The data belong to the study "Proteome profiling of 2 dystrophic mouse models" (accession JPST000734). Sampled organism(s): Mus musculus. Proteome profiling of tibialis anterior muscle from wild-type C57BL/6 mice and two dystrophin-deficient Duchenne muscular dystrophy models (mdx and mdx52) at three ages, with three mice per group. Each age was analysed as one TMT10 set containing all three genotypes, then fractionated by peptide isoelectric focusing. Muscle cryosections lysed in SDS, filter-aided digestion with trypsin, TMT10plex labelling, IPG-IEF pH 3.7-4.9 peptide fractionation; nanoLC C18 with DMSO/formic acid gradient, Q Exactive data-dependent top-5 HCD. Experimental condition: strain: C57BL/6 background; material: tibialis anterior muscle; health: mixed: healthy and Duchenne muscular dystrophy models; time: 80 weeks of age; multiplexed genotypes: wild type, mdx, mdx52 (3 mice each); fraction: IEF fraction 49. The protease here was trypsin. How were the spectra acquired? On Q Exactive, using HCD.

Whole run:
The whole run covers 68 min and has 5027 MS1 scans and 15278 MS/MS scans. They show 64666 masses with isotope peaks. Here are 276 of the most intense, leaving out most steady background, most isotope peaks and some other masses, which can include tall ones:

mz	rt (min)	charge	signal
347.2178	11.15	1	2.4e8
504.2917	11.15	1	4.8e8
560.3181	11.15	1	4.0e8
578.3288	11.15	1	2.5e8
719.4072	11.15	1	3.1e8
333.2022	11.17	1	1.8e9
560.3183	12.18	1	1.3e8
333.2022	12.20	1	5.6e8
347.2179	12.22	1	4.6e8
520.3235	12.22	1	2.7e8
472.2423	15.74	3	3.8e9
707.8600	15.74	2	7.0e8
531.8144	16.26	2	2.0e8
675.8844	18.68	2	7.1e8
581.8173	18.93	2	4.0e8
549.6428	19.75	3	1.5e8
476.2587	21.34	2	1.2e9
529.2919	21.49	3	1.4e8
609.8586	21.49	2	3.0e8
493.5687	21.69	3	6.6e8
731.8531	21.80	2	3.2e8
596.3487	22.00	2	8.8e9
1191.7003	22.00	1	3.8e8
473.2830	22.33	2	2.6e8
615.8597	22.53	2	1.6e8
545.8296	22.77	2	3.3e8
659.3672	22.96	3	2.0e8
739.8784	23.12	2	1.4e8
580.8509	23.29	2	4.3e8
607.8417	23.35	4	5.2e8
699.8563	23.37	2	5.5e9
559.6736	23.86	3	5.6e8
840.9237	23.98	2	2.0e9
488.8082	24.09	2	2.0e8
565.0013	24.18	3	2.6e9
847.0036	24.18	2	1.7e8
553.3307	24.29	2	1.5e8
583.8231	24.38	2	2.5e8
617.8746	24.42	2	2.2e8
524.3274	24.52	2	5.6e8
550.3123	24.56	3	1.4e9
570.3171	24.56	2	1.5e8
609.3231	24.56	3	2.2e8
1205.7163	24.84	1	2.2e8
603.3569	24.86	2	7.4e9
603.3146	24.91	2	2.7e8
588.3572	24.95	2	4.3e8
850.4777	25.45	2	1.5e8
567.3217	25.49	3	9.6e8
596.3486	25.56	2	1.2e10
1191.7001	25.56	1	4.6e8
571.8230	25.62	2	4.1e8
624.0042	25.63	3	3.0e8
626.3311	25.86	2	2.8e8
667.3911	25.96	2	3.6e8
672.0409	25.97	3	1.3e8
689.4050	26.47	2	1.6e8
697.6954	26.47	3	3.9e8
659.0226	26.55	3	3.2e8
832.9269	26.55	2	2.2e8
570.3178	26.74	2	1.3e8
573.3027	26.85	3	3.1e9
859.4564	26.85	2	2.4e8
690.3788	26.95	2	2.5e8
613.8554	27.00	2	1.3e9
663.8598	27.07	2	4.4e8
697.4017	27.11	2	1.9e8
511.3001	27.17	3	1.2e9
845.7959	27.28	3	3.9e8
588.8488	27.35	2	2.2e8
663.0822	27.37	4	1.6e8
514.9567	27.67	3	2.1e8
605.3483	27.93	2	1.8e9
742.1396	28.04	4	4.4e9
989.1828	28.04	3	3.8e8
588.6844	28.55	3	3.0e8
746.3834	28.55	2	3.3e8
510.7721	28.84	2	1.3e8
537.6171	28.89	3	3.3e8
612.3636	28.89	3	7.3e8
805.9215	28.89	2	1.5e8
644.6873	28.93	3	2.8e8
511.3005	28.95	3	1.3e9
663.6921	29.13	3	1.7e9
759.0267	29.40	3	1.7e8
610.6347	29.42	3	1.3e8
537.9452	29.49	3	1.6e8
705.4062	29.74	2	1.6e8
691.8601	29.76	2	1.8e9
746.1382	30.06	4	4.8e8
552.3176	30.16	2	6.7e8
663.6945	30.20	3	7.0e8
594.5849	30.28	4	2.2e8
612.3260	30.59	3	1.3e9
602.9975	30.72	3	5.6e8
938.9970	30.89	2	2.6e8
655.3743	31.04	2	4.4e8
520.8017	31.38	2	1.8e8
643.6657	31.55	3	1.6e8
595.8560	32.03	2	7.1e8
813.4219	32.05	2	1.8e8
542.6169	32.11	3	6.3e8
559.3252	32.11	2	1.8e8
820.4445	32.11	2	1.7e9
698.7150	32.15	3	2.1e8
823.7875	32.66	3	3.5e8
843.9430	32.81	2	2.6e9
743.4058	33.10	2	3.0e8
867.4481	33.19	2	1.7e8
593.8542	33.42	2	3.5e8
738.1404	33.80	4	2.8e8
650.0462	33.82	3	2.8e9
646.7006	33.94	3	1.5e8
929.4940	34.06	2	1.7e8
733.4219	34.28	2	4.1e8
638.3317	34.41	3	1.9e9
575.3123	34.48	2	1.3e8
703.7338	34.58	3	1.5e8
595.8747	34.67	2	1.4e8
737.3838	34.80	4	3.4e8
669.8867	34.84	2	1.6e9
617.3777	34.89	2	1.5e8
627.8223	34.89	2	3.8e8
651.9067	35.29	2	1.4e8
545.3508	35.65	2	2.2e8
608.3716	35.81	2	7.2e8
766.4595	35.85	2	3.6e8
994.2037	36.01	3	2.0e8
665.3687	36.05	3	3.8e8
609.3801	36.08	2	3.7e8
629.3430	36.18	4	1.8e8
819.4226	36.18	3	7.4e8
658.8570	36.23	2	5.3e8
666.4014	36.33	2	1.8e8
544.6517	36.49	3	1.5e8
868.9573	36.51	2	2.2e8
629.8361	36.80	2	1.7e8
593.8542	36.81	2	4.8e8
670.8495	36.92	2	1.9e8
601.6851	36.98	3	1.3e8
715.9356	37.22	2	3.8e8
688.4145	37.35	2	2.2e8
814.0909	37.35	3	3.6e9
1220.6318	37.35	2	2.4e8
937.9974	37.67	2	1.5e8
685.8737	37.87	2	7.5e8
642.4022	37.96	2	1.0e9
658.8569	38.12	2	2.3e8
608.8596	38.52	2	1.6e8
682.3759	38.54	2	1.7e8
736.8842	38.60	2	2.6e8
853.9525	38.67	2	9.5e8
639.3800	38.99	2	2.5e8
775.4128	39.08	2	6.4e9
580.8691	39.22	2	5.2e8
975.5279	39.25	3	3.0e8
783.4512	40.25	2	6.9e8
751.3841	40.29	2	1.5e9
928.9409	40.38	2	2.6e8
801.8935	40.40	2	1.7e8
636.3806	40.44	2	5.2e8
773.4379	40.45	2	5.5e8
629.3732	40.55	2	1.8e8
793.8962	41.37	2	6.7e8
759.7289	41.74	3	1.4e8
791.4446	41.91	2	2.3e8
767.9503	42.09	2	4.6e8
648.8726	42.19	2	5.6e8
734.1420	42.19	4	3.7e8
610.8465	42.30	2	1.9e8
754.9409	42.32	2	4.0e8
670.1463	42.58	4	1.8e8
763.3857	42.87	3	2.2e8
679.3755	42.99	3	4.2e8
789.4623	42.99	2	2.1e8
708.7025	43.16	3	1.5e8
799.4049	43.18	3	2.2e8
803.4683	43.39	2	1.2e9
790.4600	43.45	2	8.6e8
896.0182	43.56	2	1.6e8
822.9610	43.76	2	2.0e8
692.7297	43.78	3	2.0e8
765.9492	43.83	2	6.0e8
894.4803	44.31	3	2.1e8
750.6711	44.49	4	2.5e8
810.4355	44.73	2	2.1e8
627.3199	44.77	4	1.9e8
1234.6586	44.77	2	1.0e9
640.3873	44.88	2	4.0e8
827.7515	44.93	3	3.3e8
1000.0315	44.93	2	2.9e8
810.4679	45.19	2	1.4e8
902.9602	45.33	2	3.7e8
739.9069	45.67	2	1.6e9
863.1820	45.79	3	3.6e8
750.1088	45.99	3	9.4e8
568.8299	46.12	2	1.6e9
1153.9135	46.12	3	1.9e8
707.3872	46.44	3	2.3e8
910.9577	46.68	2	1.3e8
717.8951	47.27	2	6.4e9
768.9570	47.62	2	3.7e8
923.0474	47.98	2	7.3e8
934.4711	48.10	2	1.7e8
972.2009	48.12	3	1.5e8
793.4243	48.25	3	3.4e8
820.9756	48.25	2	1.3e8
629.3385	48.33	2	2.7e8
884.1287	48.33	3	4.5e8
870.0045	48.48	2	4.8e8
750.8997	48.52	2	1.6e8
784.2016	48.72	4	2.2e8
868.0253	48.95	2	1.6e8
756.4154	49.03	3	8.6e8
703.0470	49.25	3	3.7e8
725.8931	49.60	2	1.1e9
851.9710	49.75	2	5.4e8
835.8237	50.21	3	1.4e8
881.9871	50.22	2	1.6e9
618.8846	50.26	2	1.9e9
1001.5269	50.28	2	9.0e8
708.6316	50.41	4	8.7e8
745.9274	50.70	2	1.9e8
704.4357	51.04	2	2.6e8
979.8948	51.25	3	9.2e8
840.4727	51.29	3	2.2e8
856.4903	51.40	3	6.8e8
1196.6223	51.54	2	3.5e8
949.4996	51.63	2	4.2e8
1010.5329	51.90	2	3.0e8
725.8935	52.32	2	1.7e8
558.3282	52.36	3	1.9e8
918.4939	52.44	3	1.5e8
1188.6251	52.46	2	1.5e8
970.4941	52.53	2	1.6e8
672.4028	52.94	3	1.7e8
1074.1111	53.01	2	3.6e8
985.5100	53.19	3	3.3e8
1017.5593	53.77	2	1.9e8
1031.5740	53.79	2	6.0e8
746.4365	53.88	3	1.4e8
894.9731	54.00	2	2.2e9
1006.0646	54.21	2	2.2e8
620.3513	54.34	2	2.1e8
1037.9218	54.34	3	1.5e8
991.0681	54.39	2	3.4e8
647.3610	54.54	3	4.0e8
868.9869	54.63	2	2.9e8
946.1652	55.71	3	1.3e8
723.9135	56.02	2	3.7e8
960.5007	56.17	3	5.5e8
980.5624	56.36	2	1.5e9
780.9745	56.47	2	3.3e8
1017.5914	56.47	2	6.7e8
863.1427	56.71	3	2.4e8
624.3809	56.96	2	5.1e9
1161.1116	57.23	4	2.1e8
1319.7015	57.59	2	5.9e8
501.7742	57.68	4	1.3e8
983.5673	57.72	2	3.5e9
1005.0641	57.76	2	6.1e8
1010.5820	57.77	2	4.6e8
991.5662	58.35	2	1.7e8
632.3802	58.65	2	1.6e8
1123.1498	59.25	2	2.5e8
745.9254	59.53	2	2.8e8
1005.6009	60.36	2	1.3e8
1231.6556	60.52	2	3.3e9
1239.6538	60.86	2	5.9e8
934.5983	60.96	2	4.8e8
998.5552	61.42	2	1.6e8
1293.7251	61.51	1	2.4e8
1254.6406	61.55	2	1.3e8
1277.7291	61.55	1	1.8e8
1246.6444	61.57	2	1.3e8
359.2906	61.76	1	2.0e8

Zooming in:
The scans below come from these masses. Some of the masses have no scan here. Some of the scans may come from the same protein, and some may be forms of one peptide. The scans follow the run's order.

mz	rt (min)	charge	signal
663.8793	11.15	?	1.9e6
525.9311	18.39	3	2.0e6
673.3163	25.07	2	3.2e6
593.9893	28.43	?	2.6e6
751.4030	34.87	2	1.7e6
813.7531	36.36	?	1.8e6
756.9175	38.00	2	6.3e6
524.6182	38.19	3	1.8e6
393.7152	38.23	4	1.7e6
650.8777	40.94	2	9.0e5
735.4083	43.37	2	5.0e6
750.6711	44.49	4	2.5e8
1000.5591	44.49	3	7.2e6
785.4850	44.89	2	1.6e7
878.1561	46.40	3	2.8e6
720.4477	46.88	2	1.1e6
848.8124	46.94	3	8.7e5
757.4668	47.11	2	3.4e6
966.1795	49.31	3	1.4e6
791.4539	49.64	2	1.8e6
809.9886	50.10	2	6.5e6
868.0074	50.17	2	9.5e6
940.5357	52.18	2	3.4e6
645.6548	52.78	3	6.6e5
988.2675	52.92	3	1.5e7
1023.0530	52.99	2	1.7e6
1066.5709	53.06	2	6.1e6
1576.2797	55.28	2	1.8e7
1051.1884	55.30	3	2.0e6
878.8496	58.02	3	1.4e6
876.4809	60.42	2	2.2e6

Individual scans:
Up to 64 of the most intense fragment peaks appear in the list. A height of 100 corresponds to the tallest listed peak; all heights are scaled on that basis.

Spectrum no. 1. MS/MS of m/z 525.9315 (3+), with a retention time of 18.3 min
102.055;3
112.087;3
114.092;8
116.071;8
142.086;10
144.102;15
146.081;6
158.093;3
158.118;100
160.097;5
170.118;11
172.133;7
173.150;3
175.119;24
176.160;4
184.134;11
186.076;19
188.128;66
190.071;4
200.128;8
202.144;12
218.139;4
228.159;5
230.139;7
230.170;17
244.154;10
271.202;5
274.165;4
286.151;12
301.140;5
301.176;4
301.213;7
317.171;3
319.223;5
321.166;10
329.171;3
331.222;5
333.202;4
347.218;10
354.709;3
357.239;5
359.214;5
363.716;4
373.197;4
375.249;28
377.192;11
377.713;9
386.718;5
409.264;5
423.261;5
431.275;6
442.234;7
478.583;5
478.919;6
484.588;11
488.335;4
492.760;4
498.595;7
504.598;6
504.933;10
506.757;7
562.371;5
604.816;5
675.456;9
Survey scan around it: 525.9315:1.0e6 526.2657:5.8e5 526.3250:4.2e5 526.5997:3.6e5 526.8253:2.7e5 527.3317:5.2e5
Peak identities:
175.119: y1+
359.214: b1+
442.234: b3++
506.757: b4++
158.093: y1-NH3+
286.151: y2-H2O+
331.222: a1+
504.598: precursor-CH4SO+++
102.055: imm. E
112.087: imm. R-NH3
230.170: tag ion
504.933: precursor-CH4SO+++ M+1
Best candidate: [TMT6plex]-EK[TMT6plex]EELM[Oxidation]ER plus a calcium ion in place of two protons (+37.947 Da), site not determined
Confidence in the match: doubtful
Other possibilities: nothing close
Source protein: Radixin (Rdx, P26043), if the peptide is right

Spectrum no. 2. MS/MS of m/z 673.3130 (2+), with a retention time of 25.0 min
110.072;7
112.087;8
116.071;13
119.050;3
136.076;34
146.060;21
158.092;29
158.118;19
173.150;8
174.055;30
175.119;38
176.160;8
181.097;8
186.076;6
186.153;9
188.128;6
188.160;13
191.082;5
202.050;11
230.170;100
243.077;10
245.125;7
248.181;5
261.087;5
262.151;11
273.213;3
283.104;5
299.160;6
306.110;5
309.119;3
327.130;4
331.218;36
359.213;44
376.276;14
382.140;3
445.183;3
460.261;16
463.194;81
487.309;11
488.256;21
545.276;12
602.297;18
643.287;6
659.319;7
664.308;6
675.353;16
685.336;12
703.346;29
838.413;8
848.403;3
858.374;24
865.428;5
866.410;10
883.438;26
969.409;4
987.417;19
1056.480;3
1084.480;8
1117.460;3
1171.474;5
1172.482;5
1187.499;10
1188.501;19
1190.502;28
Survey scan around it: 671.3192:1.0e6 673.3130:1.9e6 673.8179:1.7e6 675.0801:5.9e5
Peak identities:
175.119: y1+
262.151: y2+
643.287: y4+
858.374: y7+
987.417: y8+
359.213: b1+
488.256: b2+
545.276: b3+
602.297: b4+
703.346: b5+
866.410: b6+
1084.480: b7+
158.092: y1-NH3+
245.125: y2-NH3+
463.194: y3-NH3+
969.409: y8-H2O+
685.336: b5-H2O+
848.403: b6-H2O+
331.218: a1+
460.261: a2+
675.353: a5+
838.413: a6+
1056.480: a7+
664.308: precursor-H2O++
306.110: internal W[Dioxidation]S
382.140: internal YW[Dioxidation]
112.087: imm. R-NH3
136.076: imm. Y
230.170: tag ion
Best candidate: [TMT6plex]-EEGGTYW[Dioxidation]SR
Confidence in the match: fairly confident
Other possibilities: nothing close
Source protein: Titin (Ttn, A2ASS6)

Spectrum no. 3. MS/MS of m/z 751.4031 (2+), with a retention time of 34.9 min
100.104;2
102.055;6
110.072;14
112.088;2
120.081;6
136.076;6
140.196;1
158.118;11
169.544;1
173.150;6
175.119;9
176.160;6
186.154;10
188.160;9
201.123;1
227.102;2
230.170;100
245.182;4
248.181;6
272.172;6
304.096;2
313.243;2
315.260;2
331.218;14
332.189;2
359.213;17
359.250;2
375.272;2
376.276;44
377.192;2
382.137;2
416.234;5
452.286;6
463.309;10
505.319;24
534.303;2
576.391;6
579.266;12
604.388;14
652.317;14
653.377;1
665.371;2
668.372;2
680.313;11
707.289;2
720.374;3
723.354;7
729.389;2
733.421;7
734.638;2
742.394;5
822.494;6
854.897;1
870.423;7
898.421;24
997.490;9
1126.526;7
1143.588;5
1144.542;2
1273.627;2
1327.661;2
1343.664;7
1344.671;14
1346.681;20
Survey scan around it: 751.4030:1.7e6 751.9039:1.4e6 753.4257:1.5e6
Peak identities:
376.276: y1+
505.319: y2+
604.388: y3+
822.494: y5+
1143.588: y8+
359.213: b1+
416.234: b2+
579.266: b3+
680.313: b4+
898.421: b6+
997.490: b7+
1126.526: b8+
359.250: y1-NH3+
331.218: a1+
652.317: a4+
870.423: a6+
742.394: precursor-H2O++
102.055: imm. E
120.081: imm. F
230.170: tag ion
Best candidate: [TMT6plex]-EGM[Dioxidation]TAFVEK[TMT6plex]
Confidence in the match: fairly confident
Other possibilities: nothing close
Source protein: Enoyl-CoA hydratase, mitochondrial (Echs1, Q8BH95)

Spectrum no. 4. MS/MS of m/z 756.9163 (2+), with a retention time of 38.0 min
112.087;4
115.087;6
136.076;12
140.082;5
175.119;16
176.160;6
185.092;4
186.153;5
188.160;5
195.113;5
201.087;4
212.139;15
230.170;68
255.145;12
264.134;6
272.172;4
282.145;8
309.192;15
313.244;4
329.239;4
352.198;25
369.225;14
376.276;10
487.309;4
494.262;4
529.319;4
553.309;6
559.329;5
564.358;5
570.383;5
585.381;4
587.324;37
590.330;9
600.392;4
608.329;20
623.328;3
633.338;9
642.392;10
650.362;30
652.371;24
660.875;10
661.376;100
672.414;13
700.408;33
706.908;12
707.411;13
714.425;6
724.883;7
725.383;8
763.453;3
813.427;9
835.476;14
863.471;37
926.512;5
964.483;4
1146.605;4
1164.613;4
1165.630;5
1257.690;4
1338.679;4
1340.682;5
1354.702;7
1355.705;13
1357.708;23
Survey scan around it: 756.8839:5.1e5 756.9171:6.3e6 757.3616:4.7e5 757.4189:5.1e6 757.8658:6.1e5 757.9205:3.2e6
Peak identities:
175.119: y1+
272.172: y2+
369.225: y3+
553.309: y5+
650.362: y6+
813.427: y7+
926.512: y8+
587.324: b2+
700.408: b3+
863.471: b4+
255.145: y2-NH3+
352.198: y3-NH3+
633.338: y6-NH3+
559.329: a2+
672.414: a3+
835.476: a4+
264.134: internal PPS-H2O
282.145: internal PPS
112.087: imm. R-NH3
136.076: imm. Y
230.170: tag ion
Best candidate: [TMT6plex]-EK[Succinyl]LYPPSPPR
Confidence in the match: fairly confident
Other possibilities: nothing close
Source protein: Titin (Ttn, A2ASS6)

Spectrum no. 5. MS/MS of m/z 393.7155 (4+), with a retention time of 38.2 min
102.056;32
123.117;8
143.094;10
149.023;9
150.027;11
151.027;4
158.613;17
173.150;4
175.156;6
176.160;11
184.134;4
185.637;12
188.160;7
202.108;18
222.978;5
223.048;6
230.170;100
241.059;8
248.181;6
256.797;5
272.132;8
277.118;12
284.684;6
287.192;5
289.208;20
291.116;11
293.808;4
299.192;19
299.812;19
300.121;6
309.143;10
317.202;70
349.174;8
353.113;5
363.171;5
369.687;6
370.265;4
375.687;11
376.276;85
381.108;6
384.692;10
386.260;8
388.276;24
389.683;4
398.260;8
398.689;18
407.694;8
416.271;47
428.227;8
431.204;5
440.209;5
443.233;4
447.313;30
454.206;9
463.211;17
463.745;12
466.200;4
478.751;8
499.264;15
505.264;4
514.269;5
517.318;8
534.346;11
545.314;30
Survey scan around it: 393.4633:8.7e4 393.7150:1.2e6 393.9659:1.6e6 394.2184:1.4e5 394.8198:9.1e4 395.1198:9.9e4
Peak identities:
376.276: y1+
447.313: y2+
534.346: y3+
443.233: y6++
478.751: y7++
514.269: y8++
317.202: b1+
416.271: b2+
545.314: b3+
505.264: y8-H2O++
398.260: b2-H2O+
289.208: a1+
388.276: a2+
517.318: a3+
381.108: internal AAAE[Cation:Ca]
102.056: imm. E
230.170: tag ion
Best candidate: [TMT6plex]-SVEAAAELSAK[TMT6plex] plus a calcium ion in place of two protons (+37.947 Da), site not determined
Confidence in the match: fairly confident
Other possibilities: nothing close
Source protein: Ptms protein (Ptms, Q66JR8)

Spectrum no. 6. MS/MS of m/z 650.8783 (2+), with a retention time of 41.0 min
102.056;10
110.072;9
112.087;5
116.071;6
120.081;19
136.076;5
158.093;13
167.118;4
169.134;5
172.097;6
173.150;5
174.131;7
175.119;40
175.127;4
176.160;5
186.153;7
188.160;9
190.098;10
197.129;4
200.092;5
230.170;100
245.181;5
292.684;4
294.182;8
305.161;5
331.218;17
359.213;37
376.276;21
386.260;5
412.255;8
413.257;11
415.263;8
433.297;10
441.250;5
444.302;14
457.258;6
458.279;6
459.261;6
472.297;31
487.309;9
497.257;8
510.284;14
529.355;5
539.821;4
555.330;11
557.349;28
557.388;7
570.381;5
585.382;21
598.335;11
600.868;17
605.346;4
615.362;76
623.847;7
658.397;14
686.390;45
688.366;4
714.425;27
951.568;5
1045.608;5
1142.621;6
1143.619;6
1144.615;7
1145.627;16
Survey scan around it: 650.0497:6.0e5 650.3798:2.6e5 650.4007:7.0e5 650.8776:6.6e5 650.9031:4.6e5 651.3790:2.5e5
Peak identities:
175.119: y1+
615.362: y5+
557.349: b2+
686.390: b3+
158.093: y1-NH3+
305.161: y2-NH3+
598.335: y5-NH3+
529.355: a2+
658.397: a3+
294.182: internal PPV
441.250: internal PPVF
102.056: imm. E
112.087: imm. R-NH3
120.081: imm. F
230.170: tag ion
Best candidate: [TMT6plex]-VK[Succinyl]EPPVFR
Confidence in the match: doubtful
Other possibilities: nothing close
Source protein: Titin (Ttn, A2ASS6), if the peptide is right

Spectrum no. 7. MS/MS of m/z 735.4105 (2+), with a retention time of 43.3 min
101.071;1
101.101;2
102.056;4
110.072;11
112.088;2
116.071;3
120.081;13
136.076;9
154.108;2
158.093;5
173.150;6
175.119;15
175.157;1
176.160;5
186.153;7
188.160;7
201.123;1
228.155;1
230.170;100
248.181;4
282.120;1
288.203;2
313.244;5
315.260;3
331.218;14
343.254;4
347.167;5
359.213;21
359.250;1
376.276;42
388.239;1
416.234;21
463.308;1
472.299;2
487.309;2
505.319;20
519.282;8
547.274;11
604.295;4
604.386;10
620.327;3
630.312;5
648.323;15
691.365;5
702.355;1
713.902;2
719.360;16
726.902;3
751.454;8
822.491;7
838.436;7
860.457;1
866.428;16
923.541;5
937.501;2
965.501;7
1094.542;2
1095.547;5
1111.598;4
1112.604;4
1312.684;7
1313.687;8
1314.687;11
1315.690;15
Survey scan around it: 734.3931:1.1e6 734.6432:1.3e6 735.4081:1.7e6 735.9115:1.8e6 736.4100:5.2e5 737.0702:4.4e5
Relative to scan 3, this peptide measures about 31.99 Da lighter. Shared peaks include that scan's b1+, b2+, y1+, y2+, y3+ and y5+. Shifted by that mass: that scan's b3+ to 547.274, b4+ to 648.323, b6+ to 866.428, b7+ to 965.501, b8+ to 1094.542.
Peak identities:
376.276: y1+
505.319: y2+
604.386: y3+
751.454: y4+
822.491: y5+
923.541: y6+
1111.598: y8+
359.213: b1+
416.234: b2+
547.274: b3+
648.323: b4+
719.360: b5+
866.428: b6+
965.501: b7+
1094.542: b8+
359.250: y1-NH3+
487.309: y2-H2O+
630.312: b4-H2O+
331.218: a1+
388.239: a2+
519.282: a3+
620.327: a4+
691.365: a5+
838.436: a6+
937.501: a7+
102.056: imm. E
120.081: imm. F
230.170: tag ion
1112.604: y8+ M+1
Best candidate: [TMT6plex]-EGMTAFVEK[TMT6plex]
Confidence in the match: confident
Other possibilities: nothing close
Source protein: Enoyl-CoA hydratase, mitochondrial (Echs1, Q8BH95)

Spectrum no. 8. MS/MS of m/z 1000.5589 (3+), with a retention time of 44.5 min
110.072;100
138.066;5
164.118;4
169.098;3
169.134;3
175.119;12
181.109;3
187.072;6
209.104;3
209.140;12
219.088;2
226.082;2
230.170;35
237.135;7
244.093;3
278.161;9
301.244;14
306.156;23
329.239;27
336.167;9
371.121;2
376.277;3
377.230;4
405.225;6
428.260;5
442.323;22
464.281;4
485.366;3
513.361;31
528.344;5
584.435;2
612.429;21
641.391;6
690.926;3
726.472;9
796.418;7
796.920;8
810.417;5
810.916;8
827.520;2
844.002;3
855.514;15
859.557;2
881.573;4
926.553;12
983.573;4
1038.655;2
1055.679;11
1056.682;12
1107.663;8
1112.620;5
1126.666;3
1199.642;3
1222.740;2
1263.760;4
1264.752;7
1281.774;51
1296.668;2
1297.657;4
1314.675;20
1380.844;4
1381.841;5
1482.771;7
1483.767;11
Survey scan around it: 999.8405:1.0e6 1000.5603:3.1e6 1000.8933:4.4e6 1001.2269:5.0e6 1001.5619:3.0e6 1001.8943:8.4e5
Peak identities:
175.119: y1+
859.557: y5+
1055.679: y7+
528.344: y7++
1281.774: y9+
641.391: y9++
1380.844: y10+
690.926: y10++
329.239: b1+
442.323: b2+
513.361: b3+
612.429: b4+
726.472: b5+
855.514: b6+
926.553: b7+
983.573: b8+
1112.620: b9+
1199.642: b10+
1314.675: b11+
1482.771: b13+
810.417: b14++
1038.655: y7-NH3+
1263.760: y9-H2O+
1264.752: y9-NH3+
1296.668: b11-H2O+
1297.657: b11-NH3+
301.244: a1+
485.366: a3+
584.435: a4+
827.520: a6+
169.098: internal PA
181.109: internal AH-CO
187.072: internal GE
209.104: internal AH
209.140: internal HV-CO
226.082: internal NE-H2O
237.135: internal HV
244.093: internal NE
306.156: internal PAH
405.225: internal PAHV
881.573: internal PVLVK[TMT6plex]D
110.072: imm. H
230.170: tag ion
810.916: b14++ M+1
1056.682: y7+ M+1
1381.841: y10+ M+1
1483.767: b13+ M+1
Best candidate: [TMT6plex]-VLAVNEAGESDPAHVPEPVLVK[TMT6plex]DR
Confidence in the match: confident
Other possibilities: nothing close
Source protein: Titin (Ttn, A2ASS6)

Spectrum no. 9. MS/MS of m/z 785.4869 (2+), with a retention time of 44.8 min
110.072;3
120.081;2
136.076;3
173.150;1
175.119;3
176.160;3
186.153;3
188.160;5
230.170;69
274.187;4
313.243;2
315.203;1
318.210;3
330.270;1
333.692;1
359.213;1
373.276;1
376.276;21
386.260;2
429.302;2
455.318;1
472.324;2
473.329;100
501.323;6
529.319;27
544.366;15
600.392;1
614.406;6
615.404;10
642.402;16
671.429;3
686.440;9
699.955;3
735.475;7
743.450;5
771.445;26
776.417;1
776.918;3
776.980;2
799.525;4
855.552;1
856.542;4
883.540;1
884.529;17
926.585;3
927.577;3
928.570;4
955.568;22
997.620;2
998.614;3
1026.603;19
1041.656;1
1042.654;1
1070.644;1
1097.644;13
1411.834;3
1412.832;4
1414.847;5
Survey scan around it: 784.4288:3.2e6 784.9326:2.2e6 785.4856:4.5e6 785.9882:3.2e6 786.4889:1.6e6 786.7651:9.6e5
Peak identities:
376.276: y1+
473.329: y2+
544.366: y3+
615.404: y4+
686.440: y5+
799.525: y6+
928.570: y7+
1041.656: y8+
529.319: b2+
642.402: b3+
771.445: b4+
884.529: b5+
955.568: b6+
1026.603: b7+
1097.644: b8+
455.318: y2-H2O+
501.323: a2+
614.406: a3+
743.450: a4+
927.577: a6+
998.614: a7+
230.170: tag ion
1042.654: y8+ M+1
Best candidate: [TMT6plex]-AK[Succinyl]LELAAAPK[TMT6plex]
Confidence in the match: fairly confident
Other possibilities: nothing close
Source protein: Titin (Ttn, A2ASS6)

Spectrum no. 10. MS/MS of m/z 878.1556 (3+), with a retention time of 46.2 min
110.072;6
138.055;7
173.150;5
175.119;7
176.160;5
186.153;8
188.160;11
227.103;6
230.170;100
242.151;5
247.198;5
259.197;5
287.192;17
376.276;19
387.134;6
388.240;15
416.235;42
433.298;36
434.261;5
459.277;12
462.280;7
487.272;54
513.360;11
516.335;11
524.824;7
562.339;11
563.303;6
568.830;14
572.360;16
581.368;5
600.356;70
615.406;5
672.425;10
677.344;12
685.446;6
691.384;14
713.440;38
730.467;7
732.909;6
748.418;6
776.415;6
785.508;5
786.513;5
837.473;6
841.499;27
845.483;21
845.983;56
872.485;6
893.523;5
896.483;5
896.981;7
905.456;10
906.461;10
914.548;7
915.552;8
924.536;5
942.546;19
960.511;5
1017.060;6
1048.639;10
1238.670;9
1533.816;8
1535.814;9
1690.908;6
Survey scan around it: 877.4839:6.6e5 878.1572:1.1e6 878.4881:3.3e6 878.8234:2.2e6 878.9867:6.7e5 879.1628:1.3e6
Peak identities:
376.276: y1+
433.298: y2+
562.339: y3+
691.384: y4+
1048.639: y5+
524.824: y5++
581.368: y6++
732.909: y8++
1690.908: y10+
896.483: y11++
960.511: y12++
1017.060: y13++
287.192: b1+
416.235: b2+
487.272: b3+
600.356: b4+
713.440: b5+
841.499: b6+
942.546: b7+
572.360: y6-H2O++
924.536: b7-H2O+
259.197: a1+
388.240: a2+
459.277: a3+
685.446: a5+
914.548: a7+
872.485: precursor-NH3+++
227.103: internal PE
242.151: internal LQ
387.134: internal PEC[Carbamidomethyl]
230.170: tag ion
896.981: y11++ M+1
915.552: a7+ M+1
Best candidate: [TMT6plex]-GEALLQTPEC[Carbamidomethyl]E[Methyl]IK[TMT6plex]EEGK[TMT6plex]
Confidence in the match: leaning
Other possibilities: [TMT6plex]-GEALLQTPE[Methyl]C[Carbamidomethyl]EIK[TMT6plex]EEGK[TMT6plex] (doubtful)
Source protein: Titin (Ttn, A2ASS6)

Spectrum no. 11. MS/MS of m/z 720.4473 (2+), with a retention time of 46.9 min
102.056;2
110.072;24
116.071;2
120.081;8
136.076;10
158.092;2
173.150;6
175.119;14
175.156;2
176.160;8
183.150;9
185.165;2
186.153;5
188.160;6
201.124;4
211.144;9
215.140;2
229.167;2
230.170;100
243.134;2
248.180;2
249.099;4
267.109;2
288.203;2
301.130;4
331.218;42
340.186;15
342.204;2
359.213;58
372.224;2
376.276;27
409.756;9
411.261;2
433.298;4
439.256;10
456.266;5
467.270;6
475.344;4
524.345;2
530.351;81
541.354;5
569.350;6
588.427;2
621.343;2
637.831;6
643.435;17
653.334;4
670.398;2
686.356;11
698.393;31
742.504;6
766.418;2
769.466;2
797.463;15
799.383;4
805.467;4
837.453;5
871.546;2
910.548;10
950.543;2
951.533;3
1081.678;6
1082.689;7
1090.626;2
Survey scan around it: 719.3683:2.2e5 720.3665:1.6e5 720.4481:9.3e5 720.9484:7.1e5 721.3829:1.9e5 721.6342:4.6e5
Peak identities:
376.276: y1+
433.298: y2+
530.351: y3+
643.435: y4+
742.504: y5+
871.546: y6+
1081.678: y8+
359.213: b1+
456.266: b2+
569.350: b3+
698.393: b4+
797.463: b5+
910.548: b6+
331.218: a1+
670.398: a4+
769.466: a5+
183.150: internal PL-CO
211.144: internal PL
215.140: internal LE-CO
243.134: internal LE
340.186: internal PLE
342.204: internal LEV
439.256: internal PLEV
102.056: imm. E
230.170: tag ion
1082.689: y8+ M+1
Best candidate: [TMT6plex]-EPLEVLPGK[TMT6plex]
Confidence in the match: confident
Other possibilities: nothing close
Source protein: Titin (Ttn, A2ASS6)

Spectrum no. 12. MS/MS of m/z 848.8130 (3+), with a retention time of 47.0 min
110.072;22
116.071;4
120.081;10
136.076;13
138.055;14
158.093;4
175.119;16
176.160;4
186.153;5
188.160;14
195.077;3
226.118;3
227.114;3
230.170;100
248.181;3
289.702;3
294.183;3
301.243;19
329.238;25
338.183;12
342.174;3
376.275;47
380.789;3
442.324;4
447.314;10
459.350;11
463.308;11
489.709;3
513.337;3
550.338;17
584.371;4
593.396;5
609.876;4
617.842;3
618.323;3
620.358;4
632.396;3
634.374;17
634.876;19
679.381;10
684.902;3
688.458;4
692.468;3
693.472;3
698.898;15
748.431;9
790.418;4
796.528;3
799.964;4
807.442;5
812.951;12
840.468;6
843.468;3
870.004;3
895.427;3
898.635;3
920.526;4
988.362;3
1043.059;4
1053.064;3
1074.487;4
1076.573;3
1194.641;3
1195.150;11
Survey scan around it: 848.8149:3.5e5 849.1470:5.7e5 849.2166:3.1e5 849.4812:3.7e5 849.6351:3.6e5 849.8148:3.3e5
Peak identities:
376.275: y1+
463.308: y2+
550.338: y3+
679.381: y4+
807.442: y5+
920.526: y6+
329.238: b1+
442.324: b2+
632.396: b3+
634.374: b6++
698.898: b7++
748.431: b8++
812.951: b9++
790.418: y5-NH3+
1043.059: y13-H2O++
1076.573: b14-NH3++
301.243: a1+
136.076: imm. Y
230.170: tag ion
634.876: b6++ M+1
Best candidate: [TMT6plex]-VLW[Trp->Kynurenin]YK[TMT6plex]DEVEIQESSK[TMT6plex]
Confidence in the match: fairly confident
Other possibilities: nothing close
Source protein: Titin (Ttn, A2ASS6)

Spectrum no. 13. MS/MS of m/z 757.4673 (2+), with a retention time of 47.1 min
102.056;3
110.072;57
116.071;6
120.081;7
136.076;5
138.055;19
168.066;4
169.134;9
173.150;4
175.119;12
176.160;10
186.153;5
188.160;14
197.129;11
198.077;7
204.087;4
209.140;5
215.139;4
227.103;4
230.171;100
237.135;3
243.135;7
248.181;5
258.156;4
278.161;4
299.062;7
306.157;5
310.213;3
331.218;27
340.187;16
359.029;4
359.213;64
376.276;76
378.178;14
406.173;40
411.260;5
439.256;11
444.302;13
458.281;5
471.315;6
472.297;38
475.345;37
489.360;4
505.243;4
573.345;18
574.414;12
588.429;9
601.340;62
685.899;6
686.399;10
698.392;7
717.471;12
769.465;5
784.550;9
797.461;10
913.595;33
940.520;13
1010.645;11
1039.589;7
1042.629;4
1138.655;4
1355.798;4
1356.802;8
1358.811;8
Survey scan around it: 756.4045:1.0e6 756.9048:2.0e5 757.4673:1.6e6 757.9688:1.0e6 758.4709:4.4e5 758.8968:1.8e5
Peak identities:
376.276: y1+
475.345: y2+
574.414: y3+
717.471: y4+
913.595: y6+
1042.629: y7+
359.213: b1+
472.297: b2+
601.340: b3+
698.392: b4+
797.461: b5+
940.520: b6+
1039.589: b7+
1138.655: b8+
331.218: a1+
444.302: a2+
573.345: a3+
769.465: a5+
169.134: internal PV-CO
197.129: internal PV
215.139: internal LE-CO
227.103: internal EP
243.135: internal LE
340.187: internal LEP
439.256: internal LEPV
102.056: imm. E
230.171: tag ion
Best candidate: [TMT6plex]-ELEPVE[Methyl]VVK[TMT6plex]
Confidence in the match: fairly confident
Other possibilities: nothing close
Source protein: Titin (Ttn, A2ASS6)

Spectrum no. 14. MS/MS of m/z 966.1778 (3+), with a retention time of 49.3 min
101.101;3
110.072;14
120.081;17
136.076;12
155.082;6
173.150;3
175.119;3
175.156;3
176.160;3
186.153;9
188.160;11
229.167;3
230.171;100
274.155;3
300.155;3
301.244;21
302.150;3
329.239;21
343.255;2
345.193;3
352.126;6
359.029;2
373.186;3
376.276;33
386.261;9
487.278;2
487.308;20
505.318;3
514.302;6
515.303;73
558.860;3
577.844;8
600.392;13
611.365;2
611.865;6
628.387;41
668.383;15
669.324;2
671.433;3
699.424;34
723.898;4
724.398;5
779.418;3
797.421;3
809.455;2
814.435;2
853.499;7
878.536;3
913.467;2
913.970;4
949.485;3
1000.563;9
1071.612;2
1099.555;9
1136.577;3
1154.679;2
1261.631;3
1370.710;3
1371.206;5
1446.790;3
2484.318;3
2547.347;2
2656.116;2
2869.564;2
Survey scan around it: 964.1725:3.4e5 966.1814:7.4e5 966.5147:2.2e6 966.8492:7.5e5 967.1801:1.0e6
Peak identities:
376.276: y1+
505.318: y2+
668.383: y3+
797.421: y4+
1154.679: y5+
577.844: y5++
1446.790: y7+
723.898: y7++
913.467: y10++
1099.555: y14++
329.239: b1+
386.261: b2+
515.303: b3+
628.387: b4+
699.424: b5+
853.499: b7+
1000.563: b8+
1071.612: b9+
779.418: y4-H2O+
301.244: a1+
487.308: a3+
600.392: a4+
671.433: a5+
155.082: internal PG
300.155: internal GEI
302.150: internal PGF
373.186: internal APGF
120.081: imm. F
136.076: imm. Y
230.171: tag ion
724.398: y7++ M+1
913.970: y10++ M+1
Best candidate: [TMT6plex]-VGEIAPGFAYSEYEK[TMT6plex]EYEK[TMT6plex]
Confidence in the match: confident
Other possibilities: nothing close
Source protein: Titin (Ttn, A2ASS6)

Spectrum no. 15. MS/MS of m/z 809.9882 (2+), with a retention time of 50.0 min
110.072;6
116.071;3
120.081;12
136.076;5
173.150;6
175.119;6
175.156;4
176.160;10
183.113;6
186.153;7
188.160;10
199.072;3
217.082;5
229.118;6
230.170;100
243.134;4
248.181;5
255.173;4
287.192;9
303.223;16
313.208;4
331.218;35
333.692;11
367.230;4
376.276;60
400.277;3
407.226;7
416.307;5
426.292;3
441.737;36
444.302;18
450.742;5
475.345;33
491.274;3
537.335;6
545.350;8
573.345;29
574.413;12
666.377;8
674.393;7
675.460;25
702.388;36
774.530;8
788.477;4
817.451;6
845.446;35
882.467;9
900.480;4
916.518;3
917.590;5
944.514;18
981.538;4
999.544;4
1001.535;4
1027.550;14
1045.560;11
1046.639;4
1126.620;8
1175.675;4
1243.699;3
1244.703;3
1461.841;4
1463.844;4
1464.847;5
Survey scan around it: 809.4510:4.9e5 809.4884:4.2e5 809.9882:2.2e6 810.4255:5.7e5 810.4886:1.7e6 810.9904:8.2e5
Peak identities:
376.276: y1+
475.345: y2+
574.413: y3+
675.460: y4+
774.530: y5+
917.590: y6+
1046.639: y7+
1175.675: y8+
331.218: b1+
444.302: b2+
573.345: b3+
702.388: b4+
845.446: b5+
944.514: b6+
1045.560: b7+
1243.699: b9+
426.292: b2-H2O+
1027.550: b7-H2O+
1126.620: b8-H2O+
303.223: a1+
416.307: a2+
545.350: a3+
674.393: a4+
817.451: a5+
916.518: a6+
243.134: internal LE
230.170: tag ion
1244.703: b9+ M+1
Best candidate: [TMT6plex]-TLEEE[Methyl]VTVVK[TMT6plex]
Confidence in the match: fairly confident
Other possibilities: nothing close
Source protein: Titin (Ttn, A2ASS6)

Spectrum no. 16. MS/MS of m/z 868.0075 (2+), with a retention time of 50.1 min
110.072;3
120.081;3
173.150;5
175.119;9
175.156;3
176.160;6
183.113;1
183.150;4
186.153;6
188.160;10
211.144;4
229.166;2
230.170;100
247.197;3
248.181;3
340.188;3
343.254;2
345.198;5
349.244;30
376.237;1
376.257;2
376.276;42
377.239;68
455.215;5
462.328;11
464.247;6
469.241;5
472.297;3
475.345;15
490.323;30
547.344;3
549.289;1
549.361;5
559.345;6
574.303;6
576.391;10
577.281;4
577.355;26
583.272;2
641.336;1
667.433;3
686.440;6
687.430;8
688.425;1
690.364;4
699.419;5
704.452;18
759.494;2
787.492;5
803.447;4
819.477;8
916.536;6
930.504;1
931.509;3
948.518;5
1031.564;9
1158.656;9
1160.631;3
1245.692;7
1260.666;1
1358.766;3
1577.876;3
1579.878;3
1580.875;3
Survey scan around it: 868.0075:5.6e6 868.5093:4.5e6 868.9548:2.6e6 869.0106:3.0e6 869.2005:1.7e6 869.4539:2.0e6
Peak identities:
376.276: y1+
475.345: y2+
576.391: y3+
704.452: y4+
819.477: y5+
948.518: y6+
1158.656: y8+
1245.692: y9+
1358.766: y10+
377.239: b1+
490.323: b2+
577.355: b3+
787.492: b5+
916.536: b6+
1031.564: b7+
1260.666: b9+
686.440: y4-H2O+
687.430: y4-NH3+
930.504: y6-H2O+
559.345: b3-H2O+
349.244: a1+
462.328: a2+
549.361: a3+
759.494: a5+
183.150: internal PL-CO
211.144: internal PL
340.188: internal PLE
455.215: internal PLED
583.272: internal PLEDQ
120.081: imm. F
230.170: tag ion
Best candidate: [TMT6plex]-FISPLEDQTVK[TMT6plex]
Confidence in the match: confident
Other possibilities: nothing close
Source protein: Titin (Ttn, A2ASS6)

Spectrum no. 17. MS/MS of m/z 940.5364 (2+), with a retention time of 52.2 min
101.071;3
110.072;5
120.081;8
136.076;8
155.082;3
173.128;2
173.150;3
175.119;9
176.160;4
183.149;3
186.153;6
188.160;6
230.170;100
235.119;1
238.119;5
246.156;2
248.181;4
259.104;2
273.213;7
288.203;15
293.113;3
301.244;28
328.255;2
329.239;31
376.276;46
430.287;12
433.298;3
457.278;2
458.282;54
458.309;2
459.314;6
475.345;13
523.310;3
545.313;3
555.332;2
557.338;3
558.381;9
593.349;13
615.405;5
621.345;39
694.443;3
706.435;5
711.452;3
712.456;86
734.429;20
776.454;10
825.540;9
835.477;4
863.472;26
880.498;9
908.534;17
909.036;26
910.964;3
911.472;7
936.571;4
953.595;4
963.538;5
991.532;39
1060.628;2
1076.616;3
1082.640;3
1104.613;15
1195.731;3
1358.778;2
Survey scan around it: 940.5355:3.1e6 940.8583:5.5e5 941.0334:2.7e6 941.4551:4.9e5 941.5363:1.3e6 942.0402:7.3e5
Peak identities:
376.276: y1+
475.345: y2+
776.454: y5+
329.239: b1+
458.282: b2+
621.345: b3+
734.429: b4+
863.472: b5+
991.532: b6+
1104.613: b7+
558.381: y3-CH4SO+
615.405: y4-CH4SO+
712.456: y5-CH4SO+
825.540: y6-CH4SO+
953.595: y7-CH4SO+
1082.640: y8-CH4SO+
1195.731: y9-CH4SO+
301.244: a1+
430.287: a2+
593.349: a3+
706.435: a4+
835.477: a5+
963.538: a6+
1076.616: a7+
908.534: precursor-CH4SO++
155.082: internal PG
293.113: internal EY
101.071: imm. Q
136.076: imm. Y
230.170: tag ion
909.036: precursor-CH4SO++ M+1
Best candidate: [TMT6plex]-VEYLEQLPGM[Oxidation]VK[TMT6plex]
Confidence in the match: confident
Other possibilities: nothing close
Source protein: Glutathione S-transferase Mu 4 (Gstm4, Q8R5I6)

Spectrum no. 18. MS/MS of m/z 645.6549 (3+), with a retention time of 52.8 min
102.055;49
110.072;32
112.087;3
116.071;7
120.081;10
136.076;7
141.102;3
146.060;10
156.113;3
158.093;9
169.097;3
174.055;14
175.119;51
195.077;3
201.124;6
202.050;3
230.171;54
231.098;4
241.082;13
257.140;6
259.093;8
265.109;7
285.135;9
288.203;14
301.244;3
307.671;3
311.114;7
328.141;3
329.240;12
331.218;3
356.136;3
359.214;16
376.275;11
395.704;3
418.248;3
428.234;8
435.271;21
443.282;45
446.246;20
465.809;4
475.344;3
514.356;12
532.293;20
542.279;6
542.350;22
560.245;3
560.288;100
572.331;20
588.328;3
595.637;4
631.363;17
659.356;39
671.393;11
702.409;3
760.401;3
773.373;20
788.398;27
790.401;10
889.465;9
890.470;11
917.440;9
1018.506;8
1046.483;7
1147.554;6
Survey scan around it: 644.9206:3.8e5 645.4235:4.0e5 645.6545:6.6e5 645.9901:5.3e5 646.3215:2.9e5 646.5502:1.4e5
Peak identities:
175.119: y1+
288.203: y2+
435.271: y3+
572.331: y4+
790.401: y5+
395.704: y5++
889.465: y6+
1018.506: y7+
1147.554: y8+
359.214: b1+
446.246: b2+
560.288: b3+
659.356: b4+
788.398: b5+
917.440: b6+
1046.483: b7+
158.093: y1-NH3+
773.373: y5-NH3+
428.234: b2-H2O+
542.279: b3-H2O+
331.218: a1+
418.248: a2+
532.293: a3+
631.363: a4+
760.401: a5+
231.098: internal EE-CO
241.082: internal EE-H2O
257.140: internal HF-CO
259.093: internal EE
285.135: internal HF
328.141: internal W[Dioxidation]H-CO
356.136: internal W[Dioxidation]H
102.055: imm. E
110.072: imm. H
112.087: imm. R-NH3
120.081: imm. F
230.171: tag ion
Best candidate: [TMT6plex]-ESNVEEEVW[Dioxidation]HFLR
Confidence in the match: fairly confident
Other possibilities: nothing close
Source protein: Inorganic pyrophosphatase 2, mitochondrial (Ppa2, Q91VM9)

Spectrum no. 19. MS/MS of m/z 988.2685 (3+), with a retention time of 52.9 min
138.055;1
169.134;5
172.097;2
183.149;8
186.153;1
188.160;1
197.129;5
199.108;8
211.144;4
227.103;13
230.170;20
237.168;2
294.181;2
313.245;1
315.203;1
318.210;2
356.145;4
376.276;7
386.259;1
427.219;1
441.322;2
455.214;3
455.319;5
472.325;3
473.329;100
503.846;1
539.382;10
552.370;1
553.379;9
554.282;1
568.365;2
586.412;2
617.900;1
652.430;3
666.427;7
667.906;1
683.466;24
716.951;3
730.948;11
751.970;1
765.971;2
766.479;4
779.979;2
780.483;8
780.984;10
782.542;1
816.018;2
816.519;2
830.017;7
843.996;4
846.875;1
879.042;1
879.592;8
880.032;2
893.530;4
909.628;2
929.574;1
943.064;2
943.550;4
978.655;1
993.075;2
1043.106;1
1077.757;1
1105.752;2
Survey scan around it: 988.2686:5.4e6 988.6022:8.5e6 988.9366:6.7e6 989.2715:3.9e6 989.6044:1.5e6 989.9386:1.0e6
Peak identities:
376.276: y1+
473.329: y2+
237.168: y2++
586.412: y3+
683.466: y4+
782.542: y5+
879.592: y6+
978.655: y7+
766.479: y12++
667.906: b7++
765.971: b9++
943.550: b12++
993.075: b13++
455.319: y2-H2O+
169.134: internal PV-CO
183.149: internal PI-CO
197.129: internal PV
199.108: internal PE-CO
211.144: internal PI
227.103: internal PE
294.181: internal PVP
356.145: internal PEE
455.214: internal VPEE
554.282: internal PEEVV
780.483: internal PPK[Succinyl]K[TMT6plex]
230.170: tag ion
Best candidate: [TMT6plex]-VPEPPK[Succinyl]K[TMT6plex]PVPEEVVPVPIPK[TMT6plex]
Confidence in the match: doubtful
Other possibilities: nothing close
Source protein: Titin (Ttn, A2ASS6), if the peptide is right

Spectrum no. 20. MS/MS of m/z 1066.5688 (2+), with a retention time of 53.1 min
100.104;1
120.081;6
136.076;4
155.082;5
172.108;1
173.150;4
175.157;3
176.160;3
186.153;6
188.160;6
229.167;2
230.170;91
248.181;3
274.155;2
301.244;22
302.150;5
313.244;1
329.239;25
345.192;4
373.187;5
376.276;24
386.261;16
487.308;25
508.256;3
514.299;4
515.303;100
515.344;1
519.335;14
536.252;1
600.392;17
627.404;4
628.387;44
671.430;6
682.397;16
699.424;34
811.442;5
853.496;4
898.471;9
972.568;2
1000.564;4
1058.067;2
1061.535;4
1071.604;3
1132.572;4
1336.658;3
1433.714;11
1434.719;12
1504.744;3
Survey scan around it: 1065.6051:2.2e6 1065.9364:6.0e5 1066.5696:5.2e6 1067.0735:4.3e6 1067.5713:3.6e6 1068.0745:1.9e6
Relative to scan 14, this peptide measures about 764.39 Da lighter. Recurring here: that scan's b2+, b3+, b4+, b5+, b7+, b8+, b9+ and y1+. Shifted by that mass: scan 14's y7+ to 682.397 (y3+ here).
Peak identities:
376.276: y1+
519.335: y2+
682.397: y3+
811.442: y4+
898.471: y5+
1061.535: y6+
1132.572: y7+
1336.658: y9+
1433.714: y10+
1504.744: y11+
329.239: b1+
386.261: b2+
515.303: b3+
628.387: b4+
699.424: b5+
853.496: b7+
1000.564: b8+
1071.604: b9+
301.244: a1+
487.308: a3+
600.392: a4+
671.430: a5+
972.568: a8+
155.082: internal PG
302.150: internal PGF
373.187: internal APGF
536.252: internal PGFAY
120.081: imm. F
136.076: imm. Y
230.170: tag ion
1434.719: y10+ M+1
Best candidate: [TMT6plex]-VGEIAPGFAYSEYE[Methyl]K[TMT6plex]
Confidence in the match: fairly confident
Other possibilities: nothing close
Source protein: Titin (Ttn, A2ASS6)

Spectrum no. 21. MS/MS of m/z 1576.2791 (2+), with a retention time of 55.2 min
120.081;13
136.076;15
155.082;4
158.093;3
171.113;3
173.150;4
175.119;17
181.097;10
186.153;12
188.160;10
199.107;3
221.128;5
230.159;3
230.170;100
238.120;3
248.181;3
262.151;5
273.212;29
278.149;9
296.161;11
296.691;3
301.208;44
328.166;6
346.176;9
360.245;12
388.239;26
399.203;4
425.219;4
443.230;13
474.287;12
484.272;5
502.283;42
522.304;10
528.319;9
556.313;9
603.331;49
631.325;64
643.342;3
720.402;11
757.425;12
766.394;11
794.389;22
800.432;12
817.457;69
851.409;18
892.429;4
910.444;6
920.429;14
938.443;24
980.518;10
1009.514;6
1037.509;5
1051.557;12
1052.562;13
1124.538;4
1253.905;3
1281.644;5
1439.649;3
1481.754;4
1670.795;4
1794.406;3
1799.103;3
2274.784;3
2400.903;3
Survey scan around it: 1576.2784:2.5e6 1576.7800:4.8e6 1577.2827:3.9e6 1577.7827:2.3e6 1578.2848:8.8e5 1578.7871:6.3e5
Peak identities:
175.119: y1+
262.151: y2+
522.304: y4+
720.402: y6+
817.457: y7+
980.518: y8+
1051.557: y9+
1281.644: y11+
1481.754: y13+
301.208: b1+
388.239: b2+
502.283: b3+
631.325: b4+
794.389: b5+
851.409: b6+
938.443: b7+
1037.509: b8+
1124.538: b9+
1670.795: b14+
158.093: y1-NH3+
800.432: y7-NH3+
484.272: b3-H2O+
920.429: b7-H2O+
273.212: a1+
360.245: a2+
474.287: a3+
603.331: a4+
766.394: a5+
910.444: a7+
1009.514: a8+
171.113: internal PT-CO
181.097: internal PT-H2O
199.107: internal PT
278.149: internal PPT-H2O
296.161: internal PPT
328.166: internal PTF-H2O
346.176: internal PTF
443.230: internal PPTF
556.313: internal PPTFL
643.342: internal PPTFLS
120.081: imm. F
136.076: imm. Y
230.170: tag ion
1052.562: y9+ M+1
Best candidate: [TMT6plex]-ASNEYGSVSC[Carbamidomethyl]TATLTVTEAYPPTFLSR
Confidence in the match: confident
Other possibilities: nothing close
Source protein: Titin (Ttn, A2ASS6)

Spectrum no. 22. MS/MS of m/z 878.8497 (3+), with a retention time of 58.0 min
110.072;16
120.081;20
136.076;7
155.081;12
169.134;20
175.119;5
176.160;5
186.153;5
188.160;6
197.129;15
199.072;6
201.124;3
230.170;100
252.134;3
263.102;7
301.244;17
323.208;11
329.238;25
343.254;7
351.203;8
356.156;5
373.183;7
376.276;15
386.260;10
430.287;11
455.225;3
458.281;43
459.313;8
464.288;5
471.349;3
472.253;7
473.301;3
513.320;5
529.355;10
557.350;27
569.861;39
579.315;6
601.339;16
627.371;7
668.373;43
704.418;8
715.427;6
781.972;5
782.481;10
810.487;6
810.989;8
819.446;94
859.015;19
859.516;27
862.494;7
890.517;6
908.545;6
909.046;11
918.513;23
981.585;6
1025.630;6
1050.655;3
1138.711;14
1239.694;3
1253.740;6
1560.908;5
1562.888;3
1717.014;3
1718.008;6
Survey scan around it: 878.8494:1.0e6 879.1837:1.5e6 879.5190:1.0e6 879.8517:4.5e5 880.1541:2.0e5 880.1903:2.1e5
Peak identities:
175.119: y1+
373.183: y3+
472.253: y4+
668.373: y6+
1025.630: y7+
513.320: y7++
1138.711: y8+
569.861: y8++
1253.740: y9+
627.371: y9++
781.972: y12++
810.487: y13++
1717.014: y14+
859.015: y14++
908.545: y15++
329.238: b1+
458.281: b2+
557.350: b3+
704.418: b4+
819.446: b5+
918.513: b6+
356.156: y3-NH3+
455.225: y4-NH3+
301.244: a1+
430.287: a2+
529.355: a3+
890.517: a6+
155.081: internal PG
169.134: internal VP-CO
197.129: internal VP
199.072: internal TN[Ammonia-loss]
201.124: internal VT
252.134: internal PGP
263.102: internal FD
351.203: internal VPGP
464.288: internal PGPVL
471.349: internal LK[TMT6plex]
579.315: internal PGPVLD
120.081: imm. F
230.170: tag ion
782.481: y12++ M+1
810.989: y13++ M+1
859.516: y14++ M+1
909.046: y15++ M+1
1718.008: y14+ M+1
Best candidate: [TMT6plex]-VEVFDVPGPVLDLK[TMT6plex]PVVTN[Ammonia-loss]R
Confidence in the match: leaning
Other possibilities: nothing close
Source protein: Titin (Ttn, A2ASS6), if the peptide is right

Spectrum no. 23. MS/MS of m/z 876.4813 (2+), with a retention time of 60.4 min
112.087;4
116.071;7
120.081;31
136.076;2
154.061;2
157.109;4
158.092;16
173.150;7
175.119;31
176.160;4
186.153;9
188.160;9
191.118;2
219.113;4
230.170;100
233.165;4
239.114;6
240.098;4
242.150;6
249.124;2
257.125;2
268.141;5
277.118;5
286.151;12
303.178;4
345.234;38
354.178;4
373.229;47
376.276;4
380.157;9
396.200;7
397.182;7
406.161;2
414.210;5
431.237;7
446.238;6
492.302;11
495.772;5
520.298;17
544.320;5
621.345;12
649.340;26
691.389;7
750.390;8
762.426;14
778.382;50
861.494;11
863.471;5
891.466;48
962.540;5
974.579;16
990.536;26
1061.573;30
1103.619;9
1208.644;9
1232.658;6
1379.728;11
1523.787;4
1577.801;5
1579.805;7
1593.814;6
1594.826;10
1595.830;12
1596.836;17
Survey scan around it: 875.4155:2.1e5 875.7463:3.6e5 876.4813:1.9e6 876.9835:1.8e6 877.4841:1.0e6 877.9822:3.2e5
Peak identities:
175.119: y1+
303.178: y2+
431.237: y3+
544.320: y4+
691.389: y5+
762.426: y6+
861.494: y7+
974.579: y8+
1103.619: y9+
1232.658: y10+
1379.728: y11+
373.229: b1+
520.298: b2+
649.340: b3+
778.382: b4+
891.466: b5+
990.536: b6+
1061.573: b7+
1208.644: b8+
157.109: y1-H2O+
158.092: y1-NH3+
286.151: y2-NH3+
414.210: y3-NH3+
345.234: a1+
492.302: a2+
621.345: a3+
750.390: a4+
863.471: a5+
962.540: a6+
191.118: internal AF-CO
219.113: internal AF
242.150: internal IQ
249.124: internal FE-CO
257.125: internal QQ
277.118: internal FE
406.161: internal FEE
112.087: imm. R-NH3
120.081: imm. F
230.170: tag ion
Best candidate: [TMT6plex]-E[Methyl]FEELVAFIQQR
Confidence in the match: fairly confident
Other possibilities: nothing close
Source protein: Titin (Ttn, A2ASS6)

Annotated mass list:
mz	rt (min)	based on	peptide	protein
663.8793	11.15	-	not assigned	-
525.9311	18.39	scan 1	[TMT6plex]-EK[TMT6plex]EELM[Oxidation]ER and a calcium ion in place of two protons (+37.947 Da), position not fixed by the fragments (only a guess)	Rdx, if the peptide is right
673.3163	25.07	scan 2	[TMT6plex]-EEGGTYW[Dioxidation]SR	Ttn
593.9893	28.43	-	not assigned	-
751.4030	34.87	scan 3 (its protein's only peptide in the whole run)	[TMT6plex]-EGM[Dioxidation]TAFVEK[TMT6plex]	Echs1 (rests on one peptide)
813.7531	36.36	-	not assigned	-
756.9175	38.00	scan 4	[TMT6plex]-EK[Succinyl]LYPPSPPR	Ttn
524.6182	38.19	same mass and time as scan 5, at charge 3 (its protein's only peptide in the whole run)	[TMT6plex]-SVEAAAELSAK[TMT6plex] and a calcium ion in place of two protons (+37.947 Da), position not fixed by the fragments	Ptms (rests on one peptide)
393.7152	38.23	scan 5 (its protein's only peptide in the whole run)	[TMT6plex]-SVEAAAELSAK[TMT6plex] with a calcium ion in place of two protons (+37.947 Da) (unlocalised)	Ptms (rests on one peptide)
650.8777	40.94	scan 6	[TMT6plex]-VK[Succinyl]EPPVFR (only a guess)	Ttn, if the peptide is right
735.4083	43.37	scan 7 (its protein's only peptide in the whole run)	[TMT6plex]-EGMTAFVEK[TMT6plex]	Echs1 (rests on one peptide)
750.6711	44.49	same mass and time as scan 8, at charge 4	[TMT6plex]-VLAVNEAGESDPAHVPEPVLVK[TMT6plex]DR	Ttn
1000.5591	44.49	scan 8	[TMT6plex]-VLAVNEAGESDPAHVPEPVLVK[TMT6plex]DR	Ttn
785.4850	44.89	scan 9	[TMT6plex]-AK[Succinyl]LELAAAPK[TMT6plex]	Ttn
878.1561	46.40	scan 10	[TMT6plex]-GEALLQTPEC[Carbamidomethyl]E[Methyl]IK[TMT6plex]EEGK[TMT6plex] (site uncertain)	Ttn
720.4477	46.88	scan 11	[TMT6plex]-EPLEVLPGK[TMT6plex]	Ttn
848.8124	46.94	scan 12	[TMT6plex]-VLW[Trp->Kynurenin]YK[TMT6plex]DEVEIQESSK[TMT6plex]	Ttn
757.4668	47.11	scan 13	[TMT6plex]-ELEPVE[Methyl]VVK[TMT6plex]	Ttn
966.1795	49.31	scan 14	[TMT6plex]-VGEIAPGFAYSEYEK[TMT6plex]EYEK[TMT6plex]	Ttn
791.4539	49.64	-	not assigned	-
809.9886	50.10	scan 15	[TMT6plex]-TLEEE[Methyl]VTVVK[TMT6plex]	Ttn
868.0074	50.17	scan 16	[TMT6plex]-FISPLEDQTVK[TMT6plex]	Ttn
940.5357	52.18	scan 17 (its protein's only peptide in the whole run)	[TMT6plex]-VEYLEQLPGM[Oxidation]VK[TMT6plex]	Gstm4 (rests on one peptide)
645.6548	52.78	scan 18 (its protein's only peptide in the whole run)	[TMT6plex]-ESNVEEEVW[Dioxidation]HFLR	Ppa2 (rests on one peptide)
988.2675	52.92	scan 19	[TMT6plex]-VPEPPK[Succinyl]K[TMT6plex]PVPEEVVPVPIPK[TMT6plex] (only a guess)	Ttn, if the peptide is right
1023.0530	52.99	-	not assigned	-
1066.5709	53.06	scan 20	[TMT6plex]-VGEIAPGFAYSEYE[Methyl]K[TMT6plex]	Ttn
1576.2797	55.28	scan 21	[TMT6plex]-ASNEYGSVSC[Carbamidomethyl]TATLTVTEAYPPTFLSR	Ttn
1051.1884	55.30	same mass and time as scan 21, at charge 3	[TMT6plex]-ASNEYGSVSC[Carbamidomethyl]TATLTVTEAYPPTFLSR	Ttn
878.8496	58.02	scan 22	[TMT6plex]-VEVFDVPGPVLDLK[TMT6plex]PVVTN[Ammonia-loss]R (uncertain)	Ttn, if the peptide is right
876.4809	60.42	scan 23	[TMT6plex]-E[Methyl]FEELVAFIQQR	Ttn

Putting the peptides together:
- Scans 2, 4, 8, 9, 10, 11, 12, 13, 14, 15, 16, 20, 21 and 23: 14 peptides of Titin (Ttn, A2ASS6). These scans cover residues 1204-1222, 4418-4444, 5848-5856, 6788-6796, 8225-8239, 9526-9537, 13006-13015, 13365-13375, 13932-13948, 14781-14790, 15868-15877, 17428-17436 and 18978-19001 of its 35213 residues. Scans 6, 19 and 22 may belong here too.